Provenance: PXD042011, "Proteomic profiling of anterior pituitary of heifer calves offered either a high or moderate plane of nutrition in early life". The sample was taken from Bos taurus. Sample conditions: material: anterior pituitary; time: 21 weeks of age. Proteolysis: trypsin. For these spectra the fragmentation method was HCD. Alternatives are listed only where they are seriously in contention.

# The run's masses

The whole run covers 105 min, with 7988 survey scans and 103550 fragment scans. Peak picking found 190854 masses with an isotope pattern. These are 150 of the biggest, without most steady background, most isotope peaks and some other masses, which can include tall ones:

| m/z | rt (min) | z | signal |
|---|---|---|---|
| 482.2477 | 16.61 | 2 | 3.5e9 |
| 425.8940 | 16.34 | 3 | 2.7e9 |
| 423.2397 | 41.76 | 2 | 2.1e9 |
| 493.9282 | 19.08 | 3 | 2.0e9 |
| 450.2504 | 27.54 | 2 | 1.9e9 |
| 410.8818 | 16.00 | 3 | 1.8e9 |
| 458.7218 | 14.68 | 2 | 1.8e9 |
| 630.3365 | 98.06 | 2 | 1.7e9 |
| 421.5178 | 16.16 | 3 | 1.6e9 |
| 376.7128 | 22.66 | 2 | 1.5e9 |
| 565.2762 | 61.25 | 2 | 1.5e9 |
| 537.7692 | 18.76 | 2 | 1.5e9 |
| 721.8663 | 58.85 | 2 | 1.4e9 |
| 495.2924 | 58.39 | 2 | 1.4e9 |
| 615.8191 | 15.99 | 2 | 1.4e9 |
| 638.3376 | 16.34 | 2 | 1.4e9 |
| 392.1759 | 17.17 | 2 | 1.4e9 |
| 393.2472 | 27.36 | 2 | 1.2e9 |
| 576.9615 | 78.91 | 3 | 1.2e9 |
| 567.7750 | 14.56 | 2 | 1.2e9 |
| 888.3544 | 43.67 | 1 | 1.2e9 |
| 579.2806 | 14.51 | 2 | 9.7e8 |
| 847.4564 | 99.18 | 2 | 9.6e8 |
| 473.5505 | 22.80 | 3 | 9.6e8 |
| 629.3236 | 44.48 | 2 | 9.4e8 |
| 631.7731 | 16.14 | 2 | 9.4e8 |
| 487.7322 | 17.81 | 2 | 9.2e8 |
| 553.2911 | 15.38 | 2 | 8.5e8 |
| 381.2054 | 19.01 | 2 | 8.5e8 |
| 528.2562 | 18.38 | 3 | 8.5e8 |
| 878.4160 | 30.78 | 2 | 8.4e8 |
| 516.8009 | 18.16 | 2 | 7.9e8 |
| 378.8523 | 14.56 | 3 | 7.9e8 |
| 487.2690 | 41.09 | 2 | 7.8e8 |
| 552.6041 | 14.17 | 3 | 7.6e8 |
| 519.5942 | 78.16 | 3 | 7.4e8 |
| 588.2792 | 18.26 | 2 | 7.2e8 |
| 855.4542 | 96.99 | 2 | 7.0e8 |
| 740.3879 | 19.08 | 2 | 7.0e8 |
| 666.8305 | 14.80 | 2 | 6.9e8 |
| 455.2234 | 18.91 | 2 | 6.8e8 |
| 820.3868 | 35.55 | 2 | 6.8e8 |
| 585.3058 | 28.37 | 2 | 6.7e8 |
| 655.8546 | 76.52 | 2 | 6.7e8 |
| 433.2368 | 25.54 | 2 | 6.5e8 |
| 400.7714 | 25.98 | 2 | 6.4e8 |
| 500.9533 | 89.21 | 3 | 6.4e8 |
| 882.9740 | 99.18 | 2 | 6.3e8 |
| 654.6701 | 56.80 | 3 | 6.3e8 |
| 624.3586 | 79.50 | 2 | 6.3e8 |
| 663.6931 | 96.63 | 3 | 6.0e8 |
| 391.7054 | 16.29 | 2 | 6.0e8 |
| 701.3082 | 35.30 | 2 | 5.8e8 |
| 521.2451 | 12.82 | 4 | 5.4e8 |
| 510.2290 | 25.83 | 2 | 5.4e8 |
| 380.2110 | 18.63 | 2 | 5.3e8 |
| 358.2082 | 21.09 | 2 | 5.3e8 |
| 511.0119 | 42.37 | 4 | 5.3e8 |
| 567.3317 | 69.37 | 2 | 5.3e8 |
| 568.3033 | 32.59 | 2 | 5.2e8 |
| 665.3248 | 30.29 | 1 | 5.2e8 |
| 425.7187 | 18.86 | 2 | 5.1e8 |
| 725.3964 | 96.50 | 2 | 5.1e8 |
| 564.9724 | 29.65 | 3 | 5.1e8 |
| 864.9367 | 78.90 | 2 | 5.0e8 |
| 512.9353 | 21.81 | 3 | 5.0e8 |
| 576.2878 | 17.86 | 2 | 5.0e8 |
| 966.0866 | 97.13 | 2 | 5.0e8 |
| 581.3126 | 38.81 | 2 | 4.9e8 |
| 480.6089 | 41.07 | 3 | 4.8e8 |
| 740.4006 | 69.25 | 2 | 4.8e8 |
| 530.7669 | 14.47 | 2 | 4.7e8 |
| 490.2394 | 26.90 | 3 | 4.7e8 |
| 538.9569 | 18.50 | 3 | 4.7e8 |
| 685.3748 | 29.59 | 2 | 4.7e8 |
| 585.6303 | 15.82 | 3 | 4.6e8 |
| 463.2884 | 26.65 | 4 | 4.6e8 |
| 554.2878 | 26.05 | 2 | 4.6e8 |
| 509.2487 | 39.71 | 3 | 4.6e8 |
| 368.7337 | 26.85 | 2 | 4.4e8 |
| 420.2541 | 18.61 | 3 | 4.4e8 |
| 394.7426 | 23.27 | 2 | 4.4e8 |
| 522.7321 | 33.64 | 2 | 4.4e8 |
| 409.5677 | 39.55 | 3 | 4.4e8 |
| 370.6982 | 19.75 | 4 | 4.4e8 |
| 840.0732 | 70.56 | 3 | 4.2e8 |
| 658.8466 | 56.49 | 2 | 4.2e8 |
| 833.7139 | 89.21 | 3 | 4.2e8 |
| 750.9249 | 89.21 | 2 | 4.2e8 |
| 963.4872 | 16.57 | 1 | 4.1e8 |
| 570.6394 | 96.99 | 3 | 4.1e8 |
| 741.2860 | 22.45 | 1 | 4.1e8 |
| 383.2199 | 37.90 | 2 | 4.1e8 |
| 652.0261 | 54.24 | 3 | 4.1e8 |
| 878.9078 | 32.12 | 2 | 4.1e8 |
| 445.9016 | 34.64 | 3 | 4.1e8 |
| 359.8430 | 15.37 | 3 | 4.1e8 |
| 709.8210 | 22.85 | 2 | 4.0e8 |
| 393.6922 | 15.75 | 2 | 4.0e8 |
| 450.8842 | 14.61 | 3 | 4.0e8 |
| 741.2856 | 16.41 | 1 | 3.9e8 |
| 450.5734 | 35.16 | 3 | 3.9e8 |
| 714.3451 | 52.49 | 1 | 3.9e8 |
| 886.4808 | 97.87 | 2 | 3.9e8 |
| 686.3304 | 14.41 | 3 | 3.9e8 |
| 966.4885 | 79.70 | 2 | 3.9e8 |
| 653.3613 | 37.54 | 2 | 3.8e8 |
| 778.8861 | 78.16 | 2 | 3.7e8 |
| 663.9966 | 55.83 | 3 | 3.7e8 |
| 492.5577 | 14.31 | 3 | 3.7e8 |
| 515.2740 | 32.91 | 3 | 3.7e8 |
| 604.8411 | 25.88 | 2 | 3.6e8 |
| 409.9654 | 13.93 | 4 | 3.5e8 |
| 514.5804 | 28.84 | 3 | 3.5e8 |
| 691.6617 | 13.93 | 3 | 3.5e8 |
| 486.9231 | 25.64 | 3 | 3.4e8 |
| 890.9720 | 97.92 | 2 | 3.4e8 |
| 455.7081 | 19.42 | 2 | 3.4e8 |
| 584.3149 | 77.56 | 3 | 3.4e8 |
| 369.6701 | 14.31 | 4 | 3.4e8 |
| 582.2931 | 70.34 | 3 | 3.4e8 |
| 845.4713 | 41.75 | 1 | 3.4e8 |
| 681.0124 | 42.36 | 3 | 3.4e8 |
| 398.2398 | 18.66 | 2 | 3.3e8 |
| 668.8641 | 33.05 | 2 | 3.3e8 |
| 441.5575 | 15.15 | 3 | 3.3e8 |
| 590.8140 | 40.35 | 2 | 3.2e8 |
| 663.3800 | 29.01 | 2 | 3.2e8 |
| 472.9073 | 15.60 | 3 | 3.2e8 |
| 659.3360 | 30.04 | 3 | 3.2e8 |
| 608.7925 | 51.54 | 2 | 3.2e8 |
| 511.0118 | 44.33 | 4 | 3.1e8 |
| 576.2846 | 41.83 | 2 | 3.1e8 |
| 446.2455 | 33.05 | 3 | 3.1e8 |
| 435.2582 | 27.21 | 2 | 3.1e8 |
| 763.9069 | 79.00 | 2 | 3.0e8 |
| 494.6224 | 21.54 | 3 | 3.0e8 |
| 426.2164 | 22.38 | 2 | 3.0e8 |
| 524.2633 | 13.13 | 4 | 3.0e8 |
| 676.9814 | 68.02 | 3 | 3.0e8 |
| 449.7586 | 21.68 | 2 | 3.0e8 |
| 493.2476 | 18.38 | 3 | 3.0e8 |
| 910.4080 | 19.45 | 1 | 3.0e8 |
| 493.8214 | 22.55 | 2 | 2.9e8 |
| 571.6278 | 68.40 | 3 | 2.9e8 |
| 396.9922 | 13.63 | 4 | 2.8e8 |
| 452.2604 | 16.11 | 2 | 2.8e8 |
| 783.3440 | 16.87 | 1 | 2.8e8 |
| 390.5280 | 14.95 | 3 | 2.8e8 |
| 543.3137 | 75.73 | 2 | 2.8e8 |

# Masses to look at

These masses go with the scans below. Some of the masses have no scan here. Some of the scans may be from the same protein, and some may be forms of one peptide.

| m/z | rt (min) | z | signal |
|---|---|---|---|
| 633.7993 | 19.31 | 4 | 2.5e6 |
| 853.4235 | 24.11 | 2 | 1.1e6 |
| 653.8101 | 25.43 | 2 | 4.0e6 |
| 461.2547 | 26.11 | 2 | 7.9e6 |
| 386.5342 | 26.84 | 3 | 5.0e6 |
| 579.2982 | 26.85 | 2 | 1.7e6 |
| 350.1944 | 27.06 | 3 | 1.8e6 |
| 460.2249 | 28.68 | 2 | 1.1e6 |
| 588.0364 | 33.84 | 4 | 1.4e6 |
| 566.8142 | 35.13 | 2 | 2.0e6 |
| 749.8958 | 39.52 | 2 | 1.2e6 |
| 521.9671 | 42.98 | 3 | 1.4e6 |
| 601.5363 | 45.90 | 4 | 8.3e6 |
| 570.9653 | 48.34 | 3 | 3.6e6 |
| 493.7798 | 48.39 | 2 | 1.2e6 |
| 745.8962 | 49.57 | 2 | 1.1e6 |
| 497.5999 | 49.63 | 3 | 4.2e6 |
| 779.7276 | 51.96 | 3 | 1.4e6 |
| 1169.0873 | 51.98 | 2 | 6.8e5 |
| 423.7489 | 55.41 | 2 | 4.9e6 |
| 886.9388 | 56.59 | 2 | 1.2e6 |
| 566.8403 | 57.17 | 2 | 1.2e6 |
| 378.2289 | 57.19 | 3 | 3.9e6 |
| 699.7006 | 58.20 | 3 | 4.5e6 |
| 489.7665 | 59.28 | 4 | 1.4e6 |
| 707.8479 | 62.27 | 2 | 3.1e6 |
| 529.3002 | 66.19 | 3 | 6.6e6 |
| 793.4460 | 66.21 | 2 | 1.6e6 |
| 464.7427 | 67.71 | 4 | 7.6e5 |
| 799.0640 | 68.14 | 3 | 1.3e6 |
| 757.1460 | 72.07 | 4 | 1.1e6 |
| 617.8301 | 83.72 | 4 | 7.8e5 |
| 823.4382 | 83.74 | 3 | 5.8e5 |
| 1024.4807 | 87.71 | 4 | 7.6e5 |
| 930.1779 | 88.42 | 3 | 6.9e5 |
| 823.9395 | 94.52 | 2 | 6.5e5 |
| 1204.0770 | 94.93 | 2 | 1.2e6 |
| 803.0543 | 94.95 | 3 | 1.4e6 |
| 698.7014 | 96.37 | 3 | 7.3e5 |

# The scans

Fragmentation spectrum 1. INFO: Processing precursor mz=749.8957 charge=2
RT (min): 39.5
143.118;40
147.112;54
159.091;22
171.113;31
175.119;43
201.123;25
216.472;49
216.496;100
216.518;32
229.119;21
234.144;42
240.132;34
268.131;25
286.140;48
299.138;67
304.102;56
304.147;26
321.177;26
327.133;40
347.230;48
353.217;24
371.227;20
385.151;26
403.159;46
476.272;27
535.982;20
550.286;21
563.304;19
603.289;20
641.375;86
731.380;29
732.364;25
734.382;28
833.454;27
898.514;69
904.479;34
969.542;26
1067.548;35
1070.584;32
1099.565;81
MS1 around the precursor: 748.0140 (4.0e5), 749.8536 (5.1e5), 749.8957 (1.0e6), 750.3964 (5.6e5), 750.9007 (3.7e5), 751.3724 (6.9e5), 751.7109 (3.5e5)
Interpretation: VAEETAGSLPGLQAR
Confidence: 0.90
Runners-up: nothing close
From: FYVE and coiled-coil domain autophagy adaptor 1 (FYCO1, A0AAA9SH98)
Ion assignments: y1 (175.119) | y6 (641.375) | y9 (898.514) | y10 (969.542) | y11 (1070.584) | b2 (171.113) | y10-H2O 2+ (476.272) | a2 (143.118)

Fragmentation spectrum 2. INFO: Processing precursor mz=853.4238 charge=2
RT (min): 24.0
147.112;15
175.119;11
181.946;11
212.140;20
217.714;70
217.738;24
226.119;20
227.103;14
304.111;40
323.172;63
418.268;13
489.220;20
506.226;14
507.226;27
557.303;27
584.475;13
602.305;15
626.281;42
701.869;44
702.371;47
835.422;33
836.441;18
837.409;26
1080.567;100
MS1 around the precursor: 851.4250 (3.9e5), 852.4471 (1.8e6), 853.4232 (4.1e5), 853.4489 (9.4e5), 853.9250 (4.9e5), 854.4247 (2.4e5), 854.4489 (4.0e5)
Interpretation: SSEPPQPPVTEPANAGK
Confidence: 0.90
Runners-up: nothing close
From: General transcription factor II-I (GTF2I, A7MB80)
Ion assignments: y1 (147.112) | y6 (557.303) | y11 (1080.567) | y14 2+ (701.869) | b3 (304.111) | b6 (626.281) | int. PPQ (323.172) | y14 2+ isotope (702.371)

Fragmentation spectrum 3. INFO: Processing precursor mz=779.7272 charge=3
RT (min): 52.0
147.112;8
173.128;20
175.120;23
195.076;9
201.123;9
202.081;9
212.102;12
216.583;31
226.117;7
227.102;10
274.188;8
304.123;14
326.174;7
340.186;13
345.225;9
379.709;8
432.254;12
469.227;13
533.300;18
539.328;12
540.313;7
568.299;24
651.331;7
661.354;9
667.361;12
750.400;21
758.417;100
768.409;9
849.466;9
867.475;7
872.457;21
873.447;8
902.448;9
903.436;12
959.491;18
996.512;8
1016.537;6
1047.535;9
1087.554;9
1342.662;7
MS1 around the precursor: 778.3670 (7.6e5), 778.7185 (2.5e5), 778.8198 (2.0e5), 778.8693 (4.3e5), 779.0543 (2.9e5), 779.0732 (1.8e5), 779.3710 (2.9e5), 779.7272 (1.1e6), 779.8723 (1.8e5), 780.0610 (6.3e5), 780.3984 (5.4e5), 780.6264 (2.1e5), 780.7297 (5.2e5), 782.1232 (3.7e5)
Interpretation: VPEIEVTVEGPNNSNPQTSAVR
Confidence: 0.99
Runners-up: nothing close
From: General transcription factor II-I (GTF2I, A7MB80)
Ion assignments: y1 (175.120) | y2 (274.188) | y3 (345.225) | y4 (432.254) | y5 (533.300) | y6 (661.354) | y7 (758.417) | y7 2+ (379.709) | y8 (872.457) | y9 (959.491) | b3 (326.174) | b5 (568.299) | b6 (667.361) | b7 (768.409) | b8 (867.475) | b9 (996.512) | b7-H2O (750.400) | b8-H2O (849.466) | int. VT-CO (173.128) | int. VT (201.123) | int. NS (202.081) | int. PN (212.102) | int. PQ (226.117) | int. PE (227.102) | int. PEI (340.186) | int. PEIE (469.227)

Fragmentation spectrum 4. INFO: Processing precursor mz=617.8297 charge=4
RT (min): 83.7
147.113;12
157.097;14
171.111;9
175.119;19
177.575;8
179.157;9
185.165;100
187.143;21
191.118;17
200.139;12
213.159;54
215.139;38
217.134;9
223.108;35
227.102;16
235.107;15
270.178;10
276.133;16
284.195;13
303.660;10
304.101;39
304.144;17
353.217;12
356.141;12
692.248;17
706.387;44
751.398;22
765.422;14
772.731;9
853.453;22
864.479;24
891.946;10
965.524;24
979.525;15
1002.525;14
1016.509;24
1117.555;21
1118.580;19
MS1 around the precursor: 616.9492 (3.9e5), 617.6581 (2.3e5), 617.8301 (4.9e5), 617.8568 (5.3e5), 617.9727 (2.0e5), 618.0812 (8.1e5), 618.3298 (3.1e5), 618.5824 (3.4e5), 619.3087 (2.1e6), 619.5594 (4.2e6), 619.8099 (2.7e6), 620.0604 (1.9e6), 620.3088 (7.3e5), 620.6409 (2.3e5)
Interpretation: VLAFGAKPESTLHTYFPSFLSR
Confidence: 0.90
Runners-up: nothing close
From: Transmembrane protein 214 (TMEM214, A4FV45)
Ion assignments: y1 (175.119) | y6 (706.387) | y7 (853.453) | y8 (1016.509) | y9 (1117.555) | b2 (213.159) | b3 (284.195) | a2 (185.165) | int. AFG (276.133)

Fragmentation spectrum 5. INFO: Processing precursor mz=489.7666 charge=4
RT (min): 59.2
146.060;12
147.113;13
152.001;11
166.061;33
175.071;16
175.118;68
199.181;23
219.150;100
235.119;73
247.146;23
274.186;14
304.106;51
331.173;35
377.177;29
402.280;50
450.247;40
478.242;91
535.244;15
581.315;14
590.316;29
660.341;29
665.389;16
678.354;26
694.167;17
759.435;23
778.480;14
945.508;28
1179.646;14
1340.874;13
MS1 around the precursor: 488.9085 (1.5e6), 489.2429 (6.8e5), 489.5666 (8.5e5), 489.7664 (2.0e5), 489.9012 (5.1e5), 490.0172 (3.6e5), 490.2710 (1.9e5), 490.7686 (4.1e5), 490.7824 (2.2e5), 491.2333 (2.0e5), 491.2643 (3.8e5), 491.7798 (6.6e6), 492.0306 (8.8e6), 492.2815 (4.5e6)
Interpretation: RSSFLSVPHWIEDVRK
Confidence: 0.99
Runners-up: nothing close
From: RAB43, member RAS oncogene family (RAB43, A0A3Q1M591)
Ion assignments: y1 (147.113) | y3 (402.280) | y6 (759.435) | y7 (945.508) | y9 (1179.646) | y9 2+ (590.316) | b3 (331.173) | b4 (478.242) | b6 (678.354) | y9-H2O 2+ (581.315) | b6-H2O (660.341) | a4 (450.247)

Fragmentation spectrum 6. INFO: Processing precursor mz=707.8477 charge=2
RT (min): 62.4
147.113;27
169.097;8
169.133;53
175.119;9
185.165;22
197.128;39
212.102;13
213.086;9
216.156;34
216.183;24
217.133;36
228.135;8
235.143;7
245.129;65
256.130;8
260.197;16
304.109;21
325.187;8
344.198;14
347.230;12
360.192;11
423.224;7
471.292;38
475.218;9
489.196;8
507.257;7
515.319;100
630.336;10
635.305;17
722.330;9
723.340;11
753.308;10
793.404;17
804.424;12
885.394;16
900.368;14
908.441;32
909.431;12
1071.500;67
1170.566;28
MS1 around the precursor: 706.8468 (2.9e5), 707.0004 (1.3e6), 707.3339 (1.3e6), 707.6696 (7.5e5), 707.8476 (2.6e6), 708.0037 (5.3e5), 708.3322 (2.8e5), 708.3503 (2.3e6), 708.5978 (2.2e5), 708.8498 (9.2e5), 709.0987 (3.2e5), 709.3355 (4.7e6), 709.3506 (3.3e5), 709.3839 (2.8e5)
Interpretation: FPVYDYDPASLK
Confidence: 0.99
Runners-up: nothing close
From: Secreted phosphoprotein 24 (SPP2, Q27967)
Ion assignments: y1 (147.113) | y2 (260.197) | y3 (347.230) | y5 (515.319) | y6 (630.336) | y7 (793.404) | y8 (908.441) | y9 (1071.500) | y10 (1170.566) | b2 (245.129) | b3 (344.198) | b4 (507.257) | b7 (900.368) | a2 (217.133) | int. PA (169.097) | int. PV-CO (169.133) | int. PV (197.128) | int. DP (213.086) | int. PAS (256.130) | int. PVY (360.192) | int. PVYD (475.218) | int. PVYDYD (753.308)

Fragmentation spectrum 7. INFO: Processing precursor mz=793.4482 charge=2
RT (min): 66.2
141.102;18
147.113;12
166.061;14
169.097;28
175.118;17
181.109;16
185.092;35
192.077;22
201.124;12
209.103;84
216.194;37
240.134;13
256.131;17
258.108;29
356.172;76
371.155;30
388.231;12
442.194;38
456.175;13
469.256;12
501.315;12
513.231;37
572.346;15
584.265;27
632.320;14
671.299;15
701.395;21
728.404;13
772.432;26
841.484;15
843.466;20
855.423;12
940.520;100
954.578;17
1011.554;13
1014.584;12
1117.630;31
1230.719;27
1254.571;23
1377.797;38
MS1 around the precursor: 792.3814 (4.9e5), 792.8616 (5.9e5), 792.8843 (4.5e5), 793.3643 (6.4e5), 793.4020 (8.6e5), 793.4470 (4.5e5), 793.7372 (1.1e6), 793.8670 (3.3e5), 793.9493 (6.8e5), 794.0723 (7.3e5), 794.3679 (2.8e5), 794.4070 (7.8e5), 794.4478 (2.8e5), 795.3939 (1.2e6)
Interpretation: AHFLYILRPSQQL
Confidence: 0.99
Runners-up: nothing close
From: Dickkopf like acrosomal protein 1 (DKKL1, A0A3Q1MP85)
Ion assignments: y6 (728.404) | y7 (841.484) | y8 (954.578) | y9 (1117.630) | y10 (1230.719) | y11 (1377.797) | b2 (209.103) | b3 (356.172) | b4 (469.256) | b5 (632.320) | b8 (1014.584) | a2 (181.109)

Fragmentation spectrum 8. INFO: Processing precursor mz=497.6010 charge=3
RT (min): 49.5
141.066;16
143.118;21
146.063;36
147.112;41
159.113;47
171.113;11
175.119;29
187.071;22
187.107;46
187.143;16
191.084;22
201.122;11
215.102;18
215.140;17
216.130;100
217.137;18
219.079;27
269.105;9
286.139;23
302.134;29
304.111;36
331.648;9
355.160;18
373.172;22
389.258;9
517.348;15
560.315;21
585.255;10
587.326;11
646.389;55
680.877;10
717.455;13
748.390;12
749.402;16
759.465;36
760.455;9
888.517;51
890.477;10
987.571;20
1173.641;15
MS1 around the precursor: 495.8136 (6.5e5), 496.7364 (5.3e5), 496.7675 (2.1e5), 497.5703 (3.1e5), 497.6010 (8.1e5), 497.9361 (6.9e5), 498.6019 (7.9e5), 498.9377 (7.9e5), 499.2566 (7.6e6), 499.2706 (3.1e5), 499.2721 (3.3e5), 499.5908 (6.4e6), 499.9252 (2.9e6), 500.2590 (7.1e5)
Interpretation: MSVDAVEIETLRK
Confidence: 0.99
Runners-up: nothing close
From: General transcription factor II-I (GTF2I, A7MB80)
Ion assignments: y1 (147.112) | y4 (517.348) | y5 (646.389) | y6 (759.465) | y7 (888.517) | y8 (987.571) | y10 (1173.641) | y10 2+ (587.326) | b2 (219.079) | a2 (191.084) | int. VDA (286.139) | int. SVD (302.134) | int. SVDA (373.172)

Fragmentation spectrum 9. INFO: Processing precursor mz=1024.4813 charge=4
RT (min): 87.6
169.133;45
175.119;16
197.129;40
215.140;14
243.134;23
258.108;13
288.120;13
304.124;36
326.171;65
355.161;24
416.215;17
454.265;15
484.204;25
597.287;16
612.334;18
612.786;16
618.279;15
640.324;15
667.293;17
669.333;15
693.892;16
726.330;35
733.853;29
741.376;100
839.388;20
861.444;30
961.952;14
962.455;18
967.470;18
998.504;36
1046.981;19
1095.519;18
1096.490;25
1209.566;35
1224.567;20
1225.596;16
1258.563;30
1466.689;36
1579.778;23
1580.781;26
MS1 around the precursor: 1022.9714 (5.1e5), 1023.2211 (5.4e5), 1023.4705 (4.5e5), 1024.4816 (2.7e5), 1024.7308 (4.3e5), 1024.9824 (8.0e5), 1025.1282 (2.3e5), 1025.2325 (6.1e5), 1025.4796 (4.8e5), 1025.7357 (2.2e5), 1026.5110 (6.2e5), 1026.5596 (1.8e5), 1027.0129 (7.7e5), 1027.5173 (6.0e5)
Interpretation: QWEVTQAM(ox)QNTMVELHTC(cam)LQALELGAAE(cam)KEEDYR
Confidence: 0.15
Runners-up: QWEVTQAM(ox)QNTMVELHTC(cam)LQALELGAAEK(cam)EEDYR 0.10; QWEVTQAMQNTM(ox)VELHTC(cam)LQALELGAAE(cam)KEEDYR 0.05
From: FYVE and coiled-coil domain autophagy adaptor 1 (FYCO1, A0AAA9SH98), if the peptide is right
Ion assignments, assuming the first: y1 (175.119) | y6 (839.388) | y8 (1096.490) | y10 (1224.567) | y10 2+ (612.786) | y11 2+ (669.333) | y12 (1466.689) | y12 2+ (733.853) | y13 (1579.778) | b21 2+ (1258.563) | y13 isotope (1580.781)

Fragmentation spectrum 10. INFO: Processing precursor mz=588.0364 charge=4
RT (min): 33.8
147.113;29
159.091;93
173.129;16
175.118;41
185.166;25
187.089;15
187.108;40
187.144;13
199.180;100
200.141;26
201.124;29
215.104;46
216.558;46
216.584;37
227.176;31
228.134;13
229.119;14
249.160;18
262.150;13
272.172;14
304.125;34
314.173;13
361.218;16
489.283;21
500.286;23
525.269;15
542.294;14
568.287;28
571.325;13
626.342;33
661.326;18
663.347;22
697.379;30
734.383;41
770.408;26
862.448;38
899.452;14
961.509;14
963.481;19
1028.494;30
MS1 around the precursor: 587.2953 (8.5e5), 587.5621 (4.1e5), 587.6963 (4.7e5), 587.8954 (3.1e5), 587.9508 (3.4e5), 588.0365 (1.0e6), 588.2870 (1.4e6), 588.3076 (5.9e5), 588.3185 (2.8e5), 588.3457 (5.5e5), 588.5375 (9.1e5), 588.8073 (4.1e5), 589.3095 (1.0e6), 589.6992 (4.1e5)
Interpretation: AKLDNLDEEWATEHAHQVSR
Confidence: 0.99
Runners-up: nothing close
From: Protein odr-4 homolog (ODR4, F1N582)
Ion assignments: y1 (175.118) | y2 (262.150) | y3 (361.218) | y4 (489.283) | y5 (626.342) | y6 (697.379) | y8 (963.481) | y10 2+ (568.287) | y11 2+ (661.326) | b2 (200.141) | b5 (542.294) | b7 (770.408) | b8 (899.452) | b9 (1028.494) | b5-NH3 (525.269) | W immonium (159.091)
Likely also present: DVVQAYPEVR/2 at m/z 588.31, with b2 (215.104) | b3 (314.173) | y4 (500.286) | y5 (663.347) | y6 (734.383) | y7 (862.448) | y8 (961.509)

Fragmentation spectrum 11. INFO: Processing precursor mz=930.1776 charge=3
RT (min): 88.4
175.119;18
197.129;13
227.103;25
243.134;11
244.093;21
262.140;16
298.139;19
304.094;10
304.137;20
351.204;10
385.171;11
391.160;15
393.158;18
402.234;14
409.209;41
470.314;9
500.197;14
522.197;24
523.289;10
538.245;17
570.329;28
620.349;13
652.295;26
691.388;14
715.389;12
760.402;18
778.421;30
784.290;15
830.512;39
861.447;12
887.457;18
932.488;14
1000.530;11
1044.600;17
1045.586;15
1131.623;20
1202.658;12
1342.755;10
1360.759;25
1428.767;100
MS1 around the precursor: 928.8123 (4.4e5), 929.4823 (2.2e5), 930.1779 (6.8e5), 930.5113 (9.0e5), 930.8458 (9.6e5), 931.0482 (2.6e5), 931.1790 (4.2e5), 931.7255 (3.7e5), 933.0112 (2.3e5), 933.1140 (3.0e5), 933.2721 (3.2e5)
Interpretation: GLAHQLASPGLTTLPEASDVGSITLALR
Confidence: 0.90
Runners-up: nothing close
From: Serine/threonine-protein kinase mTOR (MTOR, A0A3Q1MEZ6)
Ion assignments: y1 (175.119) | y8 (830.512) | y10 (1044.600) | y11 (1131.623) | y12 (1202.658) | y14 (1428.767) | b6 (620.349) | b7 (691.388) | b8 (778.421) | b10 (932.488) | b11 (1045.586) | b11 2+ (523.289) | b14 (1360.759) | b8-H2O (760.402) | b14-H2O (1342.755) | int. PE (227.103) | int. PEA (298.139) | int. PEAS (385.171) | int. PEASD (500.197)

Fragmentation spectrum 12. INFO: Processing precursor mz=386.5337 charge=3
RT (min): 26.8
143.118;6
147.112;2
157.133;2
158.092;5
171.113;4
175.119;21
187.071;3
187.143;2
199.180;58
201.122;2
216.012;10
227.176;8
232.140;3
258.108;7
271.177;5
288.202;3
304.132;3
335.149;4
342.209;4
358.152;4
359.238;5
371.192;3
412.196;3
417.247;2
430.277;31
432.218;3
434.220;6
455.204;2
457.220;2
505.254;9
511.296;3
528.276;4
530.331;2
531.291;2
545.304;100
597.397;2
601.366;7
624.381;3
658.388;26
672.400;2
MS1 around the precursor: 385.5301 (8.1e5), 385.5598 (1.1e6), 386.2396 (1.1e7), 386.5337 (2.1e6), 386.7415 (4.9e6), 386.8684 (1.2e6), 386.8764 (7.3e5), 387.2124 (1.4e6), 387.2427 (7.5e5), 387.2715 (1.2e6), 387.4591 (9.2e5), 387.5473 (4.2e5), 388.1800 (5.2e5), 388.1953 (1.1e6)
Interpretation: GYHVPVAVC(cam)R
Confidence: 0.90
Runners-up: nothing close
From: Secreted phosphoprotein 24 (SPP2, Q27967)
Ion assignments: y1 (175.119) | y2 (335.149) | y3 (434.220) | y4 (505.254) | b3 (358.152) | b4 (457.220) | y1-NH3 (158.092)
Likely also present: SRLPGIVAEGR/3 at m/z 385.56, with y2 (232.140) | y4 (432.218) | b5 (511.296) | y5 (531.291) | b6 (624.381)

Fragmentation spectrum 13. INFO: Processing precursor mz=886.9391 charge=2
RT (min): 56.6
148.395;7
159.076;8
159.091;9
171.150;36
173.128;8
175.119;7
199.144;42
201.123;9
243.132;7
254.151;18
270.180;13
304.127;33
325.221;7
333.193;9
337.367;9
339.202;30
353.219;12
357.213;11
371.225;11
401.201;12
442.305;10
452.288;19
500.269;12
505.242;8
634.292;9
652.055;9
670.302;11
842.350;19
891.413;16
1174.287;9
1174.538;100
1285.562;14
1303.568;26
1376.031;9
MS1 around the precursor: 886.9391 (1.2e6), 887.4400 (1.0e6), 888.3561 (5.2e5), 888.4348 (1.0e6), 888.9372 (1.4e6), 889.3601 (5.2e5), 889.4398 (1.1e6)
Interpretation: VVASIEPGEGSLEGDWK
Confidence: 0.99
Runners-up: nothing close
From: Dickkopf like acrosomal protein 1 (DKKL1, A0A3Q1MP85)
Ion assignments: y2 (333.193) | y4 (505.242) | y5 (634.292) | y8 (891.413) | y11 (1174.538) | y12 (1303.568) | b2 (199.144) | b3 (270.180) | b4 (357.213) | y12-H2O (1285.562) | b4-H2O (339.202) | b5-H2O (452.288) | a2 (171.150) | int. AS (159.076) | int. SI-CO (173.128) | int. SI (201.123) | int. IE (243.132) | int. ASIE (401.201) | W immonium (159.091)

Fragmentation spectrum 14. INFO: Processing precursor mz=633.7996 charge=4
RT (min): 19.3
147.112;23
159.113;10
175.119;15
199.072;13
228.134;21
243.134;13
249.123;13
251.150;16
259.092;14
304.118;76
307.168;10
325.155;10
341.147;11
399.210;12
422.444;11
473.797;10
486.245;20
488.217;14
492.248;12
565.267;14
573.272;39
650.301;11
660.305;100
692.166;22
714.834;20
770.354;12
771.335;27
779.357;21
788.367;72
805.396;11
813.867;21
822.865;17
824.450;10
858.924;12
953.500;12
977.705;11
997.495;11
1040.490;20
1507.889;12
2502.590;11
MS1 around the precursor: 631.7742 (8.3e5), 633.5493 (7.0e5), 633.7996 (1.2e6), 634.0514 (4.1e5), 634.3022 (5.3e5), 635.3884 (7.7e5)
Interpretation: DGLREGTREDGLEESVQSSSHSR with an M+1 precursor
Confidence: 0.90
Runners-up: nothing close
From: Dickkopf like acrosomal protein 1 (DKKL1, A0A3Q1MP85)
Ion assignments: y1 (175.119) | y3 (399.210) | y4 (486.245) | y5 (573.272) | y6 (660.305) | y7 (788.367) | b10 2+ (565.267) | b13 2+ (714.834) | b14 2+ (779.357) | b15 2+ (822.865) | y7-H2O (770.354) | y7-NH3 (771.335) | b15-H2O 2+ (813.867) | int. VQ (228.134) | int. LE (243.134) | int. EE (259.092)

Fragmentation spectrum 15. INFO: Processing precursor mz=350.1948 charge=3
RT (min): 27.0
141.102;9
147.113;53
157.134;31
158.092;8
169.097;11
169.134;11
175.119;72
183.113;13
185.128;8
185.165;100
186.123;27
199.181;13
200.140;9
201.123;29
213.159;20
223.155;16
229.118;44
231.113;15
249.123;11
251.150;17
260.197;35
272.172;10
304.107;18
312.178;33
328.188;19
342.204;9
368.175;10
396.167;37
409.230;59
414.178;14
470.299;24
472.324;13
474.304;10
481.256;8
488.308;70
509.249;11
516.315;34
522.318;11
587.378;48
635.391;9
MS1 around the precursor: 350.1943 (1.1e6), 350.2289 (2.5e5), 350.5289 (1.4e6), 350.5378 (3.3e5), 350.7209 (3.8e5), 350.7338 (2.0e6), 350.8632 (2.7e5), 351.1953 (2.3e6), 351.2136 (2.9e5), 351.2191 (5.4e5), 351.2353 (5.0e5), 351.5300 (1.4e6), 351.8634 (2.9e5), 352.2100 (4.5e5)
Interpretation: EFHILPHR
Confidence: 0.99
Runners-up: nothing close
From: Protein odr-4 homolog (ODR4, F1N582)
Ion assignments: y1 (175.119) | y2 (312.178) | y3 (409.230) | y4 (522.318) | y5 (635.391) | b3 (414.178) | y1-NH3 (158.092) | b3-H2O (396.167) | b4-H2O (509.249) | a2 (249.123)

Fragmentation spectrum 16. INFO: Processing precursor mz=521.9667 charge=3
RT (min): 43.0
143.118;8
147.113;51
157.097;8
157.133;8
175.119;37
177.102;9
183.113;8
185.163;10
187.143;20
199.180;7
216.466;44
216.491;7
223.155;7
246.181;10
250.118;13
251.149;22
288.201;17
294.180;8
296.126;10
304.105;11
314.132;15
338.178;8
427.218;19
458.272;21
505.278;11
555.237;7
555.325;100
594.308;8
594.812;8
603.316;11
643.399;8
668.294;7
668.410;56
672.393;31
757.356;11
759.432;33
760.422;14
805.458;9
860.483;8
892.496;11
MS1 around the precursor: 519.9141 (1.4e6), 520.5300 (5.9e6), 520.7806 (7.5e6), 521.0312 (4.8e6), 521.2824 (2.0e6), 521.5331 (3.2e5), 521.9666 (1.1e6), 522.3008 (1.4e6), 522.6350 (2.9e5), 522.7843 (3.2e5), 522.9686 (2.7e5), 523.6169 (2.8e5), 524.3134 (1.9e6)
Interpretation: (cam)-RLIDLHSPSEIVK
Confidence: 0.65
Runners-up: nothing close
From: Small ribosomal subunit protein uS10 (RPS20, Q3ZBH8), if the peptide is right
Ion assignments: y1 (147.113) | y2 (246.181) | y6 (672.393) | y7 (759.432) | y9 2+ (505.278) | b4 (555.325) | b5 (668.410) | b6 (805.458) | b7 (892.496) | b10 2+ (603.316) | b10-H2O 2+ (594.308) | b10-NH3 2+ (594.812) | int. LH-CO (223.155) | int. LH (251.149) | int. PSE-H2O (296.126) | int. PSE (314.132) | int. PSEI (427.218)

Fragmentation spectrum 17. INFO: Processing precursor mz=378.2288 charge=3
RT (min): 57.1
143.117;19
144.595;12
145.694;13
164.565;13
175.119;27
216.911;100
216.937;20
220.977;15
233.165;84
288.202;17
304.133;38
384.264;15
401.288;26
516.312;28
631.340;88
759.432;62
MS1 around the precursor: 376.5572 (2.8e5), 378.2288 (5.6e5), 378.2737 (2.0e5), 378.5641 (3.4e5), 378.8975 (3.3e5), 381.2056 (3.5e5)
Interpretation: LFLKDDLLR
Confidence: 0.99
Runners-up: nothing close
From: Dickkopf like acrosomal protein 1 (DKKL1, A0A3Q1MP85)
Ion assignments: y1 (175.119) | y2 (288.202) | y3 (401.288) | y4 (516.312) | y5 (631.340) | y6 (759.432) | y3-NH3 (384.264) | a2 (233.165)

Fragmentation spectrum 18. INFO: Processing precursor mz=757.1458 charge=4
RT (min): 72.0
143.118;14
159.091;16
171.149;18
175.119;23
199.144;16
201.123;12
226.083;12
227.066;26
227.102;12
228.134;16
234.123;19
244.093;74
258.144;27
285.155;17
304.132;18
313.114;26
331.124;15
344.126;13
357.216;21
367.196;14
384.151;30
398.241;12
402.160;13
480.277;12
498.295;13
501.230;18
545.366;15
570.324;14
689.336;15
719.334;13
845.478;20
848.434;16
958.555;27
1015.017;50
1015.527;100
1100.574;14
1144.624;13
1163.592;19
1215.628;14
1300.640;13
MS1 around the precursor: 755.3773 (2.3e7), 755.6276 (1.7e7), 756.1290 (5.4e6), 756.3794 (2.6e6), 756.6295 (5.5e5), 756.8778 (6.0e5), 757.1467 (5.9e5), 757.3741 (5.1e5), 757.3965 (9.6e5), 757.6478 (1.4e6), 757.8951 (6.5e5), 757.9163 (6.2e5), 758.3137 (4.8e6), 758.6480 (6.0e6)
Interpretation: DQSAVVVQGLPEGVAFKHPENYDLATLK
Confidence: 0.90
Runners-up: nothing close
From: General transcription factor II-I (GTF2I, A7MB80)
Ion assignments: y5 (545.366) | y10 (1163.592) | y11 (1300.640) | y18 2+ (1015.017) | b2 (244.093) | b3 (331.124) | b4 (402.160) | b5 (501.230) | b2-H2O (226.083) | b2-NH3 (227.066) | b3-H2O (313.114) | b4-H2O (384.151) | int. GVA (228.134) | int. SAV (258.144) | int. VQG (285.155) | int. VQGL (398.241) | y18 2+ isotope (1015.527)

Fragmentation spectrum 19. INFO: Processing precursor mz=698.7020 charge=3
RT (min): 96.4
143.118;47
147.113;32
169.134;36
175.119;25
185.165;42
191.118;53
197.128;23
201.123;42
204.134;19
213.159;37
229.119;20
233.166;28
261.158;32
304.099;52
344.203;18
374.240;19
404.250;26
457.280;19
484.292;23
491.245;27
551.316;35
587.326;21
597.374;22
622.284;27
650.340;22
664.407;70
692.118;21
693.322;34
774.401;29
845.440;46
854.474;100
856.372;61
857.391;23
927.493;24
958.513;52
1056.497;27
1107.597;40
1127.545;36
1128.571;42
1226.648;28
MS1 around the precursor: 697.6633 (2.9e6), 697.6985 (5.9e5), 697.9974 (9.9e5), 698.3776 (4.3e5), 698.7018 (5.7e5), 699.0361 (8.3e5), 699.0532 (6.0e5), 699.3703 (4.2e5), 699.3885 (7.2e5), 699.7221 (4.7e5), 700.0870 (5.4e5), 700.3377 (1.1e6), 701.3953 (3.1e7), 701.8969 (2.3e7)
Interpretation: RDLVLAADLASLYAMTQDK
Confidence: 0.99
Runners-up: nothing close
From: Plexin-B2 (PLXNB2, G3X755)
Ion assignments: y1 (147.113) | y4 (491.245) | y5 (622.284) | y6 (693.322) | y7 (856.372) | y9 (1056.497) | y10 (1127.545) | b4 (484.292) | b5 (597.374) | b8 (854.474) | b11-H2O (1107.597)

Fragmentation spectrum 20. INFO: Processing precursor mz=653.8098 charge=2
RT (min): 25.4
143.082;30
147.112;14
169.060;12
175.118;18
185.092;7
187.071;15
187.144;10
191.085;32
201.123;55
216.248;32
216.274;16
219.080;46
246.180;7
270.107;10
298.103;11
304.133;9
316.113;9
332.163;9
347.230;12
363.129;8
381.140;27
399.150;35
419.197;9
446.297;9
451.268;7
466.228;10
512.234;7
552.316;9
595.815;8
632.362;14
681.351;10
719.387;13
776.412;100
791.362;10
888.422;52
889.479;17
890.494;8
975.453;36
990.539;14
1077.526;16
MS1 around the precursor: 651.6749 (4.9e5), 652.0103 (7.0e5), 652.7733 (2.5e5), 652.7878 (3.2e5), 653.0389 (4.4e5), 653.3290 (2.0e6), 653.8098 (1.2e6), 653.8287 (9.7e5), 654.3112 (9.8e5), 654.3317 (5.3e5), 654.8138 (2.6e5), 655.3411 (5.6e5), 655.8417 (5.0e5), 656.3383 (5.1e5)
Interpretation: SMISPSGSC(cam)GPVK
Confidence: 0.99
Runners-up: nothing close
From: General transcription factor II-I (GTF2I, A7MB80)
Ion assignments: y1 (147.112) | y2 (246.180) | y8 (791.362) | y9 (888.422) | y10 (975.453) | b2 (219.080) | b3 (332.163) | b4 (419.197) | a2 (191.085)
Likely also present: EGETIGSGEVTVK/2 at m/z 653.33, with b2 (187.071) | b3 (316.113) | y3 (347.230) | y4 (446.297) | y6 (632.362) | y7 (719.387) | y8 (776.412) | y10 (990.539)

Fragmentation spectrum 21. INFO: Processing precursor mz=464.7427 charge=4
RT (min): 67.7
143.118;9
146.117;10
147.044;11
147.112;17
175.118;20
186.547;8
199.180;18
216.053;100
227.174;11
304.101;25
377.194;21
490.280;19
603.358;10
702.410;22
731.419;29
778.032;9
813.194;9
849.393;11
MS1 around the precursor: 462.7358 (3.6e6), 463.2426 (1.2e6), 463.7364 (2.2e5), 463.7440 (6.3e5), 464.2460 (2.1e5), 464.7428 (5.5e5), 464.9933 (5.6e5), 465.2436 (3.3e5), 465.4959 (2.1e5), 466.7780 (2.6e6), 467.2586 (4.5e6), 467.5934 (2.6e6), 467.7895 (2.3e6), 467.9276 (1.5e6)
Interpretation: YPDIRDDHIGALLAMR
Confidence: 0.90
Runners-up: nothing close
From: Exocyst complex component 3 (EXOC3, Q0V8C2)
Ion assignments: y1 (175.118) | y3 (377.194) | y4 (490.280) | y5 (603.358) | y7 (731.419)

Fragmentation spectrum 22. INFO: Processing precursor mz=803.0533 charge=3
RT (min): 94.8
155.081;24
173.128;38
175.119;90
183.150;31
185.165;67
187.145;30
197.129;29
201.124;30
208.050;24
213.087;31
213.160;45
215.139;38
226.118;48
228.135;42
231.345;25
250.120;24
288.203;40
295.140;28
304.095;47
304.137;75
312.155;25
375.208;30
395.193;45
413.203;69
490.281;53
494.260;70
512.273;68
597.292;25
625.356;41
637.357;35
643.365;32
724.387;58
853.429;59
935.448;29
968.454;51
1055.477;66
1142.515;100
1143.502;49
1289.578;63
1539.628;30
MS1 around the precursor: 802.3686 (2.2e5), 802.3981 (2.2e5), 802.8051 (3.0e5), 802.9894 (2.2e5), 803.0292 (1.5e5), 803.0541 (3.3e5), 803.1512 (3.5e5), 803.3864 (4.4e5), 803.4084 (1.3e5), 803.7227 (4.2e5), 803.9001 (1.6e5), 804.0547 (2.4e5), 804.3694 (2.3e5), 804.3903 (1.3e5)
Interpretation: ETVTVLPGASYFSSDESFAMIR
Confidence: 0.99
Runners-up: nothing close
From: Succinyl-CoA:3-ketoacid-coenzyme A transferase (OXCT1, Q24JZ7)
Ion assignments: y1 (175.119) | y2 (288.203) | y4 (490.281) | y5 (637.357) | y6 (724.387) | y7 (853.429) | y8 (968.454) | y9 (1055.477) | y10 (1142.515) | y11 (1289.578) | b6 (643.365) | b2-H2O (213.087) | b3-H2O (312.155) | b4-H2O (413.203) | b5-H2O (512.273) | b6-H2O (625.356) | int. PG (155.081) | int. TV-CO (173.128) | int. VL-CO (185.165) | int. TV (201.124) | int. VL (213.160) | int. PGA (226.118)

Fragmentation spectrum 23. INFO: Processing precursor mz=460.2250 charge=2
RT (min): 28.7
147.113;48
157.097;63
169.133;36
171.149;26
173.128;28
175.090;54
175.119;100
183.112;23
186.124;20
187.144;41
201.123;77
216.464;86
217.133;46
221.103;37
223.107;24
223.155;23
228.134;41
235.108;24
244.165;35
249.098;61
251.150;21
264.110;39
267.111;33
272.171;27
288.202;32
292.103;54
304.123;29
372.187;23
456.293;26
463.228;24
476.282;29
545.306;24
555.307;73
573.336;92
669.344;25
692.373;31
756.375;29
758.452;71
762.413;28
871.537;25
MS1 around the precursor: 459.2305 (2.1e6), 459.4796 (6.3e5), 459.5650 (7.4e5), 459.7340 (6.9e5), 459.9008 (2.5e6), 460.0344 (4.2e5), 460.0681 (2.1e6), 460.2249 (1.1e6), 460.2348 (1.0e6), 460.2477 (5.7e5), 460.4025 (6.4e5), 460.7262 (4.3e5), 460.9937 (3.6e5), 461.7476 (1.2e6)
Interpretation: YSNPWPR
Confidence: 0.98
Runners-up: nothing close
From: Secreted phosphoprotein 24 (SPP2, Q27967)
Ion assignments: y1 (175.119) | y2 (272.171) | y4 (555.307) | y5 (669.344) | y6 (756.375) | a2 (223.107)
Likely also present: GVAM(ox)NPVEHPFGGGNHQHIGKPSTIR/6 at m/z 459.73, with b2 (157.097) | b3 (228.134) | y2 (288.202) | y4 (476.282) | y5 (573.336) | y7 (758.452) | y8 (871.537)

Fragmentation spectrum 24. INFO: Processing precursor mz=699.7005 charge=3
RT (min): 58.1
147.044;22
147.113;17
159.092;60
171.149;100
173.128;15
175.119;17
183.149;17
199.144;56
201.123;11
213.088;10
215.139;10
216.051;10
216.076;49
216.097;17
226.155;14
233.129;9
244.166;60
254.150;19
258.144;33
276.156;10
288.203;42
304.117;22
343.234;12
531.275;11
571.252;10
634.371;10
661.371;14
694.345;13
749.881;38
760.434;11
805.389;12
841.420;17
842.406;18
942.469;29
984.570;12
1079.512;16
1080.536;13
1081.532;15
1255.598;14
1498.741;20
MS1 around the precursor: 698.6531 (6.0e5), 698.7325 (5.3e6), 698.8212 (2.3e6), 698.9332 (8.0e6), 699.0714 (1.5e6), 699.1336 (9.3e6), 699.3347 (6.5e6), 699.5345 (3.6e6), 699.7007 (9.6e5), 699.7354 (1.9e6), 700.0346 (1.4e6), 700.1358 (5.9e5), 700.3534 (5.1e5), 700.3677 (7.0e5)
Interpretation: VVASIEPGEGSLEGDWKVPK
Confidence: 0.90
Runners-up: nothing close
From: Dickkopf like acrosomal protein 1 (DKKL1, A0A3Q1MP85)
Ion assignments: y1 (147.113) | y2 (244.166) | y3 (343.234) | y14 (1498.741) | y14 2+ (749.881) | b2 (199.144) | y2-H2O (226.155) | y15-H2O 2+ (805.389) | a2 (171.149) | int. SI-CO (173.128) | int. SI (201.123) | int. VAS (258.144) | W immonium (159.092)

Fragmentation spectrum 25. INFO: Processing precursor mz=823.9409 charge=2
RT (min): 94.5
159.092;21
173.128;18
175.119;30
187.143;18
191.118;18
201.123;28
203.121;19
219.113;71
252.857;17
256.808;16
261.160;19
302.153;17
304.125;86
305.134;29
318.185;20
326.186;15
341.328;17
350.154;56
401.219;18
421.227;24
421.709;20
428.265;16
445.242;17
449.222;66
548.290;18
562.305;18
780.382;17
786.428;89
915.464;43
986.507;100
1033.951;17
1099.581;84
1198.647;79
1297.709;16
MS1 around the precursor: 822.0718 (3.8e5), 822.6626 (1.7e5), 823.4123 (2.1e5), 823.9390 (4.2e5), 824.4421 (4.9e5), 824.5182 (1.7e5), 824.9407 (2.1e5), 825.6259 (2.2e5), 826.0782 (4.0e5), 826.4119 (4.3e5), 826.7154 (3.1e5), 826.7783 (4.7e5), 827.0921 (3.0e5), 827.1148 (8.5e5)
Interpretation: FAMVVIAEPLQSWR
Confidence: 0.99
Runners-up: nothing close
From: Plexin-B2 (PLXNB2, G3X755)
Ion assignments: y1 (175.119) | y6 (786.428) | y7 (915.464) | y8 (986.507) | y9 (1099.581) | y10 (1198.647) | y11 (1297.709) | b2 (219.113) | b3 (350.154) | b4 (449.222) | b5 (548.290) | a2 (191.118) | a4 (421.227) | int. AMV (302.153) | int. AMVV (401.219) | W immonium (159.092)

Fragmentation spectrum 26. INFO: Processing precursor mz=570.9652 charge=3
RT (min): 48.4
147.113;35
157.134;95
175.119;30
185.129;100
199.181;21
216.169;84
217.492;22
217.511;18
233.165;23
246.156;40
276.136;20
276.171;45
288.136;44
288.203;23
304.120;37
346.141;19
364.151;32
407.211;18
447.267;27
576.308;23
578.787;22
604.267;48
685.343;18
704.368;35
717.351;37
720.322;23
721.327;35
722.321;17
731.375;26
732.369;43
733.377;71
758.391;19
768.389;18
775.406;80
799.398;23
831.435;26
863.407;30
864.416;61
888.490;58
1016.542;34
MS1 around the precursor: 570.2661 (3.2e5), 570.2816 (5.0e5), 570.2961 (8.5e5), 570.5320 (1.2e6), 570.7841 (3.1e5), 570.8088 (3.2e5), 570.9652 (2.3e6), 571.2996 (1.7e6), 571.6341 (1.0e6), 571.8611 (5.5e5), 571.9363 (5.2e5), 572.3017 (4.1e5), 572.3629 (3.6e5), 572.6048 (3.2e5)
Interpretation: IAEYAFQLAQESGRK
Confidence: 0.99
Runners-up: nothing close
From: Isocitrate dehydrogenase [NAD] subunit gamma, mitochondrial (IDH3G, Q58CP0)
Ion assignments: y1 (147.113) | y4 (447.267) | y5 (576.308) | y6 (704.368) | y7 (775.406) | y8 (888.490) | y9 (1016.542) | y14 2+ (799.398) | b2 (185.129) | a2 (157.134) | int. AEY-H2O (346.141) | int. AEY (364.151)

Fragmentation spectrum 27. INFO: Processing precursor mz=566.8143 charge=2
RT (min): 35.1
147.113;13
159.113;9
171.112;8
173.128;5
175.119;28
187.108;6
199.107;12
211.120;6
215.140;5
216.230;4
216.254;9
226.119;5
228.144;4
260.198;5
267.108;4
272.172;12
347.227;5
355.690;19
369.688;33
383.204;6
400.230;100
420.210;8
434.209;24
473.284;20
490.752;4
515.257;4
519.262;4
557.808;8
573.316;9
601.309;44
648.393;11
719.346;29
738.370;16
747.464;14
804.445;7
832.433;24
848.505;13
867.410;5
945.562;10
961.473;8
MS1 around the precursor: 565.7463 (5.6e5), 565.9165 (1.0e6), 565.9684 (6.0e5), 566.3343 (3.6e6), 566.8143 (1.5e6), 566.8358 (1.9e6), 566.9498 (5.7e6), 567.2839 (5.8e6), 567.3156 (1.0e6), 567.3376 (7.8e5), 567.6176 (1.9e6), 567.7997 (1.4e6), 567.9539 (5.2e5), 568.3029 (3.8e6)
Interpretation: QSINTIESLK
Confidence: 0.90
Runners-up: nothing close
From: Exocyst complex component 3 (EXOC3, Q0V8C2)
Ion assignments: y1 (147.113) | y2 (260.198) | y3 (347.227) | y7 (804.445) | precursor-H2O 2+ (557.808)
Likely also present: VSPTVTSTVLK/2 at m/z 566.34, with b2 (187.108) | y6 (648.393) | y7 (747.464) | y8 (848.505) | y9 (945.562)

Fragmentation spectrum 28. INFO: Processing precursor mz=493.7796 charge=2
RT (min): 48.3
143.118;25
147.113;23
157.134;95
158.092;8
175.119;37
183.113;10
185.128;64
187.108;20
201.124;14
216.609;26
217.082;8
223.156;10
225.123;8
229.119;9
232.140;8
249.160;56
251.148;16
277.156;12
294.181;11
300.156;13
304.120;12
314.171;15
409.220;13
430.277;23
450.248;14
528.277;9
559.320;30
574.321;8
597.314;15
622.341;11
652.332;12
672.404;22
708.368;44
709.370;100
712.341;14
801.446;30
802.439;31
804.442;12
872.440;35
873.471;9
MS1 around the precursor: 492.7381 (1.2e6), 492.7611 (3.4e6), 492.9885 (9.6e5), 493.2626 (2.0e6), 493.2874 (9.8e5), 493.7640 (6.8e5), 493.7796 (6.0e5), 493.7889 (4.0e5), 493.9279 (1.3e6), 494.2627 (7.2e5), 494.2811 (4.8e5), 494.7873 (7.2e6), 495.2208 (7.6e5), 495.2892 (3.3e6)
Interpretation: ALDLADLQK
Confidence: 0.90
Runners-up: nothing close
From: Transmembrane protein 214 (TMEM214, A4FV45)
Ion assignments: y1 (147.113) | y5 (574.321) | y7 (802.439) | b2 (185.128) | b3 (300.156) | a2 (157.134)
Likely also present: LAELEAALR/2 at m/z 493.29, with y1 (175.119) | b3 (314.171) | y4 (430.277) | y5 (559.320) | y6 (672.404) | y7 (801.446)

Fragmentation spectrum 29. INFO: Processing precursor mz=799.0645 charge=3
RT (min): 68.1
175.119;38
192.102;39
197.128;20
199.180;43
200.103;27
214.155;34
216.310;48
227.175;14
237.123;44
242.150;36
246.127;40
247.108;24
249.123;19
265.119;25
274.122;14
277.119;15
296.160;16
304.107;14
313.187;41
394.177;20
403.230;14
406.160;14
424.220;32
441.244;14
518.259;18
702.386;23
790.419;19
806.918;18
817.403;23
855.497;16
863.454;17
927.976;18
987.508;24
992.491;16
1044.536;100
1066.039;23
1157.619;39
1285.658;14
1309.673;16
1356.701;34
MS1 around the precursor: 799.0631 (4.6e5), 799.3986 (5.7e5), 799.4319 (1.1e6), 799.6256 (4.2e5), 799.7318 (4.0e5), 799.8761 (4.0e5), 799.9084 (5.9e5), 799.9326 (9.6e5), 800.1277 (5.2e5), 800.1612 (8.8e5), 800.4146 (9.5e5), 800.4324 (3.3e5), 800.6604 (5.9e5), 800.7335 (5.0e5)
Interpretation: YTFEEIQQETDIPERELVR
Confidence: 0.90
Runners-up: nothing close
From: Cullin-3 (CUL3, A0AAA9T669)
Ion assignments: y1 (175.119) | y11 (1356.701) | y13 2+ (806.918) | y14 2+ (863.454) | y15 2+ (927.976) | y16 2+ (992.491) | y17 2+ (1066.039) | b2 (265.119) | y7-NH3 2+ (441.244) | b2-H2O (247.108) | b3-H2O (394.177) | a2 (237.123) | int. FEE (406.160)

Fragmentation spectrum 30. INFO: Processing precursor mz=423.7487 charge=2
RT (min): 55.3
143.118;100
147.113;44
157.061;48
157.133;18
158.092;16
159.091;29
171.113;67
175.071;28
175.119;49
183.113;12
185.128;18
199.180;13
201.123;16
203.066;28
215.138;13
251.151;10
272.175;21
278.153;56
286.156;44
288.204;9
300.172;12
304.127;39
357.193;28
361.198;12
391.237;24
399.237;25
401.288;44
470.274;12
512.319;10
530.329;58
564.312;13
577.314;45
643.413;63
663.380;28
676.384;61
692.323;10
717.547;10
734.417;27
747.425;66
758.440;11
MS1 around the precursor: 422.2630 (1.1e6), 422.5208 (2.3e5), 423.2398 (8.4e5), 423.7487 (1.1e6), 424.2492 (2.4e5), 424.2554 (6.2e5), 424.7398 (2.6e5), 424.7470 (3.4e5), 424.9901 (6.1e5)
Interpretation: VAVWIMK
Confidence: 0.99
Runners-up: nothing close
From: Dickkopf like acrosomal protein 1 (DKKL1, A0A3Q1MP85)
Ion assignments: y1 (147.113) | y2 (278.153) | y3 (391.237) | y4 (577.314) | y5 (676.384) | y6 (747.425) | b2 (171.113) | a2 (143.118) | int. AVW (357.193) | int. VWI (399.237) | int. AVWI (470.274) | W immonium (159.091)

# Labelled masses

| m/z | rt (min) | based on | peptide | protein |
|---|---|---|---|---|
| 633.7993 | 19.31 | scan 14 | DGLREGTREDGLEESVQSSSHSR with an M+1 precursor | DKKL1 |
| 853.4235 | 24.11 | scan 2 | SSEPPQPPVTEPANAGK | GTF2I |
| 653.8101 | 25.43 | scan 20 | SMISPSGSC(cam)GPVK | GTF2I |
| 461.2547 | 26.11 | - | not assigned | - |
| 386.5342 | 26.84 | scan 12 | GYHVPVAVC(cam)R | SPP2 |
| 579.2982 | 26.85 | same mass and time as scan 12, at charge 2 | GYHVPVAVC(cam)R | SPP2 |
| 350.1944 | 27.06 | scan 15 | EFHILPHR | ODR4 |
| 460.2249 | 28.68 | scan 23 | YSNPWPR | SPP2 |
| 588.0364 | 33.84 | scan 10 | AKLDNLDEEWATEHAHQVSR | ODR4 |
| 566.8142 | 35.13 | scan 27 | QSINTIESLK | EXOC3 |
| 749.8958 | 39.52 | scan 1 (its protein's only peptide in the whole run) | VAEETAGSLPGLQAR | FYCO1 (rests on one peptide) |
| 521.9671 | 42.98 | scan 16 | (cam)-RLIDLHSPSEIVK (uncertain) | RPS20, if the peptide is right |
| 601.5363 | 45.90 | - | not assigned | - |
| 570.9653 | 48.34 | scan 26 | IAEYAFQLAQESGRK | IDH3G |
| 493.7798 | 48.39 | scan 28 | ALDLADLQK | TMEM214 |
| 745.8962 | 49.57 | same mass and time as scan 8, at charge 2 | MSVDAVEIETLRK | GTF2I |
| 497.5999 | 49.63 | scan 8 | MSVDAVEIETLRK | GTF2I |
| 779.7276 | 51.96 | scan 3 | VPEIEVTVEGPNNSNPQTSAVR | GTF2I |
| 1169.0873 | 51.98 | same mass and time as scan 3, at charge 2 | VPEIEVTVEGPNNSNPQTSAVR | GTF2I |
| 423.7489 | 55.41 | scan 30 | VAVWIMK | DKKL1 |
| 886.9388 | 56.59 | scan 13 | VVASIEPGEGSLEGDWK | DKKL1 |
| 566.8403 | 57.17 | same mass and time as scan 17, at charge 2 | LFLKDDLLR | DKKL1 |
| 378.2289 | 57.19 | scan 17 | LFLKDDLLR | DKKL1 |
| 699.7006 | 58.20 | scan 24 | VVASIEPGEGSLEGDWKVPK | DKKL1 |
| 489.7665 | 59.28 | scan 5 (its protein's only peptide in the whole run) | RSSFLSVPHWIEDVRK | RAB43 (rests on one peptide) |
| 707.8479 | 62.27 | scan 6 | FPVYDYDPASLK | SPP2 |
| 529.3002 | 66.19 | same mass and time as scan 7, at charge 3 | AHFLYILRPSQQL | DKKL1 |
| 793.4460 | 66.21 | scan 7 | AHFLYILRPSQQL | DKKL1 |
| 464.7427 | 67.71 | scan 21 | YPDIRDDHIGALLAMR | EXOC3 |
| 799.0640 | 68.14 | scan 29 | YTFEEIQQETDIPERELVR | CUL3 |
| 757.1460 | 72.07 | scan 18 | DQSAVVVQGLPEGVAFKHPENYDLATLK | GTF2I |
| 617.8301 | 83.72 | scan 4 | VLAFGAKPESTLHTYFPSFLSR | TMEM214 |
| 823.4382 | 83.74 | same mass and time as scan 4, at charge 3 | VLAFGAKPESTLHTYFPSFLSR | TMEM214 |
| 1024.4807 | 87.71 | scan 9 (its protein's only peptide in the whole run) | QWEVTQAM(ox)QNTMVELHTC(cam)LQALELGAAE(cam)KEEDYR (only a guess) | FYCO1, if the peptide is right (rests on one peptide) |
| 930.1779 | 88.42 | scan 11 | GLAHQLASPGLTTLPEASDVGSITLALR | MTOR |
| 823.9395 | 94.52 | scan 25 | FAMVVIAEPLQSWR | PLXNB2 |
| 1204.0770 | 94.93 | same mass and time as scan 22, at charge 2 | ETVTVLPGASYFSSDESFAMIR | OXCT1 |
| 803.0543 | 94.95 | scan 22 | ETVTVLPGASYFSSDESFAMIR | OXCT1 |
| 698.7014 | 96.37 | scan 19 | RDLVLAADLASLYAMTQDK | PLXNB2 |

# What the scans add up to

- Scans 2, 3, 8, 18 and 20: 5 peptides of General transcription factor II-I (GTF2I, A7MB80). These scans cover residues 102-114, 144-171, 207-219, 306-322 and 660-681 of its 978 residues.
- Scans 4 and 28: 2 peptides of Transmembrane protein 214 (TMEM214, A4FV45). These scans cover residues 115-123 and 349-370 of its 687 residues.
- Scans 6, 12 and 23: 3 peptides of Secreted phosphoprotein 24 (SPP2, Q27967). These scans cover residues 24-35, 102-111 and 189-195 of its 203 residues.
- Scans 7, 13, 14, 17, 24 and 30: 6 peptides of Dickkopf like acrosomal protein 1 (DKKL1, A0A3Q1MP85). These scans cover residues 109-117, 174-193, 218-224, 253-275 and 281-293 of its 293 residues.
- Scans 10 and 15: 2 peptides of Protein odr-4 homolog (ODR4, F1N582). These scans cover residues 62-81 and 344-351 of its 460 residues.
- Scans 19 and 25: 2 peptides of Plexin-B2 (PLXNB2, G3X755). These scans cover residues 539-557 and 1114-1127 of its 1938 residues.
- Scans 21 and 27: 2 peptides of Exocyst complex component 3 (EXOC3, Q0V8C2). These scans cover residues 88-97 and 685-700 of its 745 residues.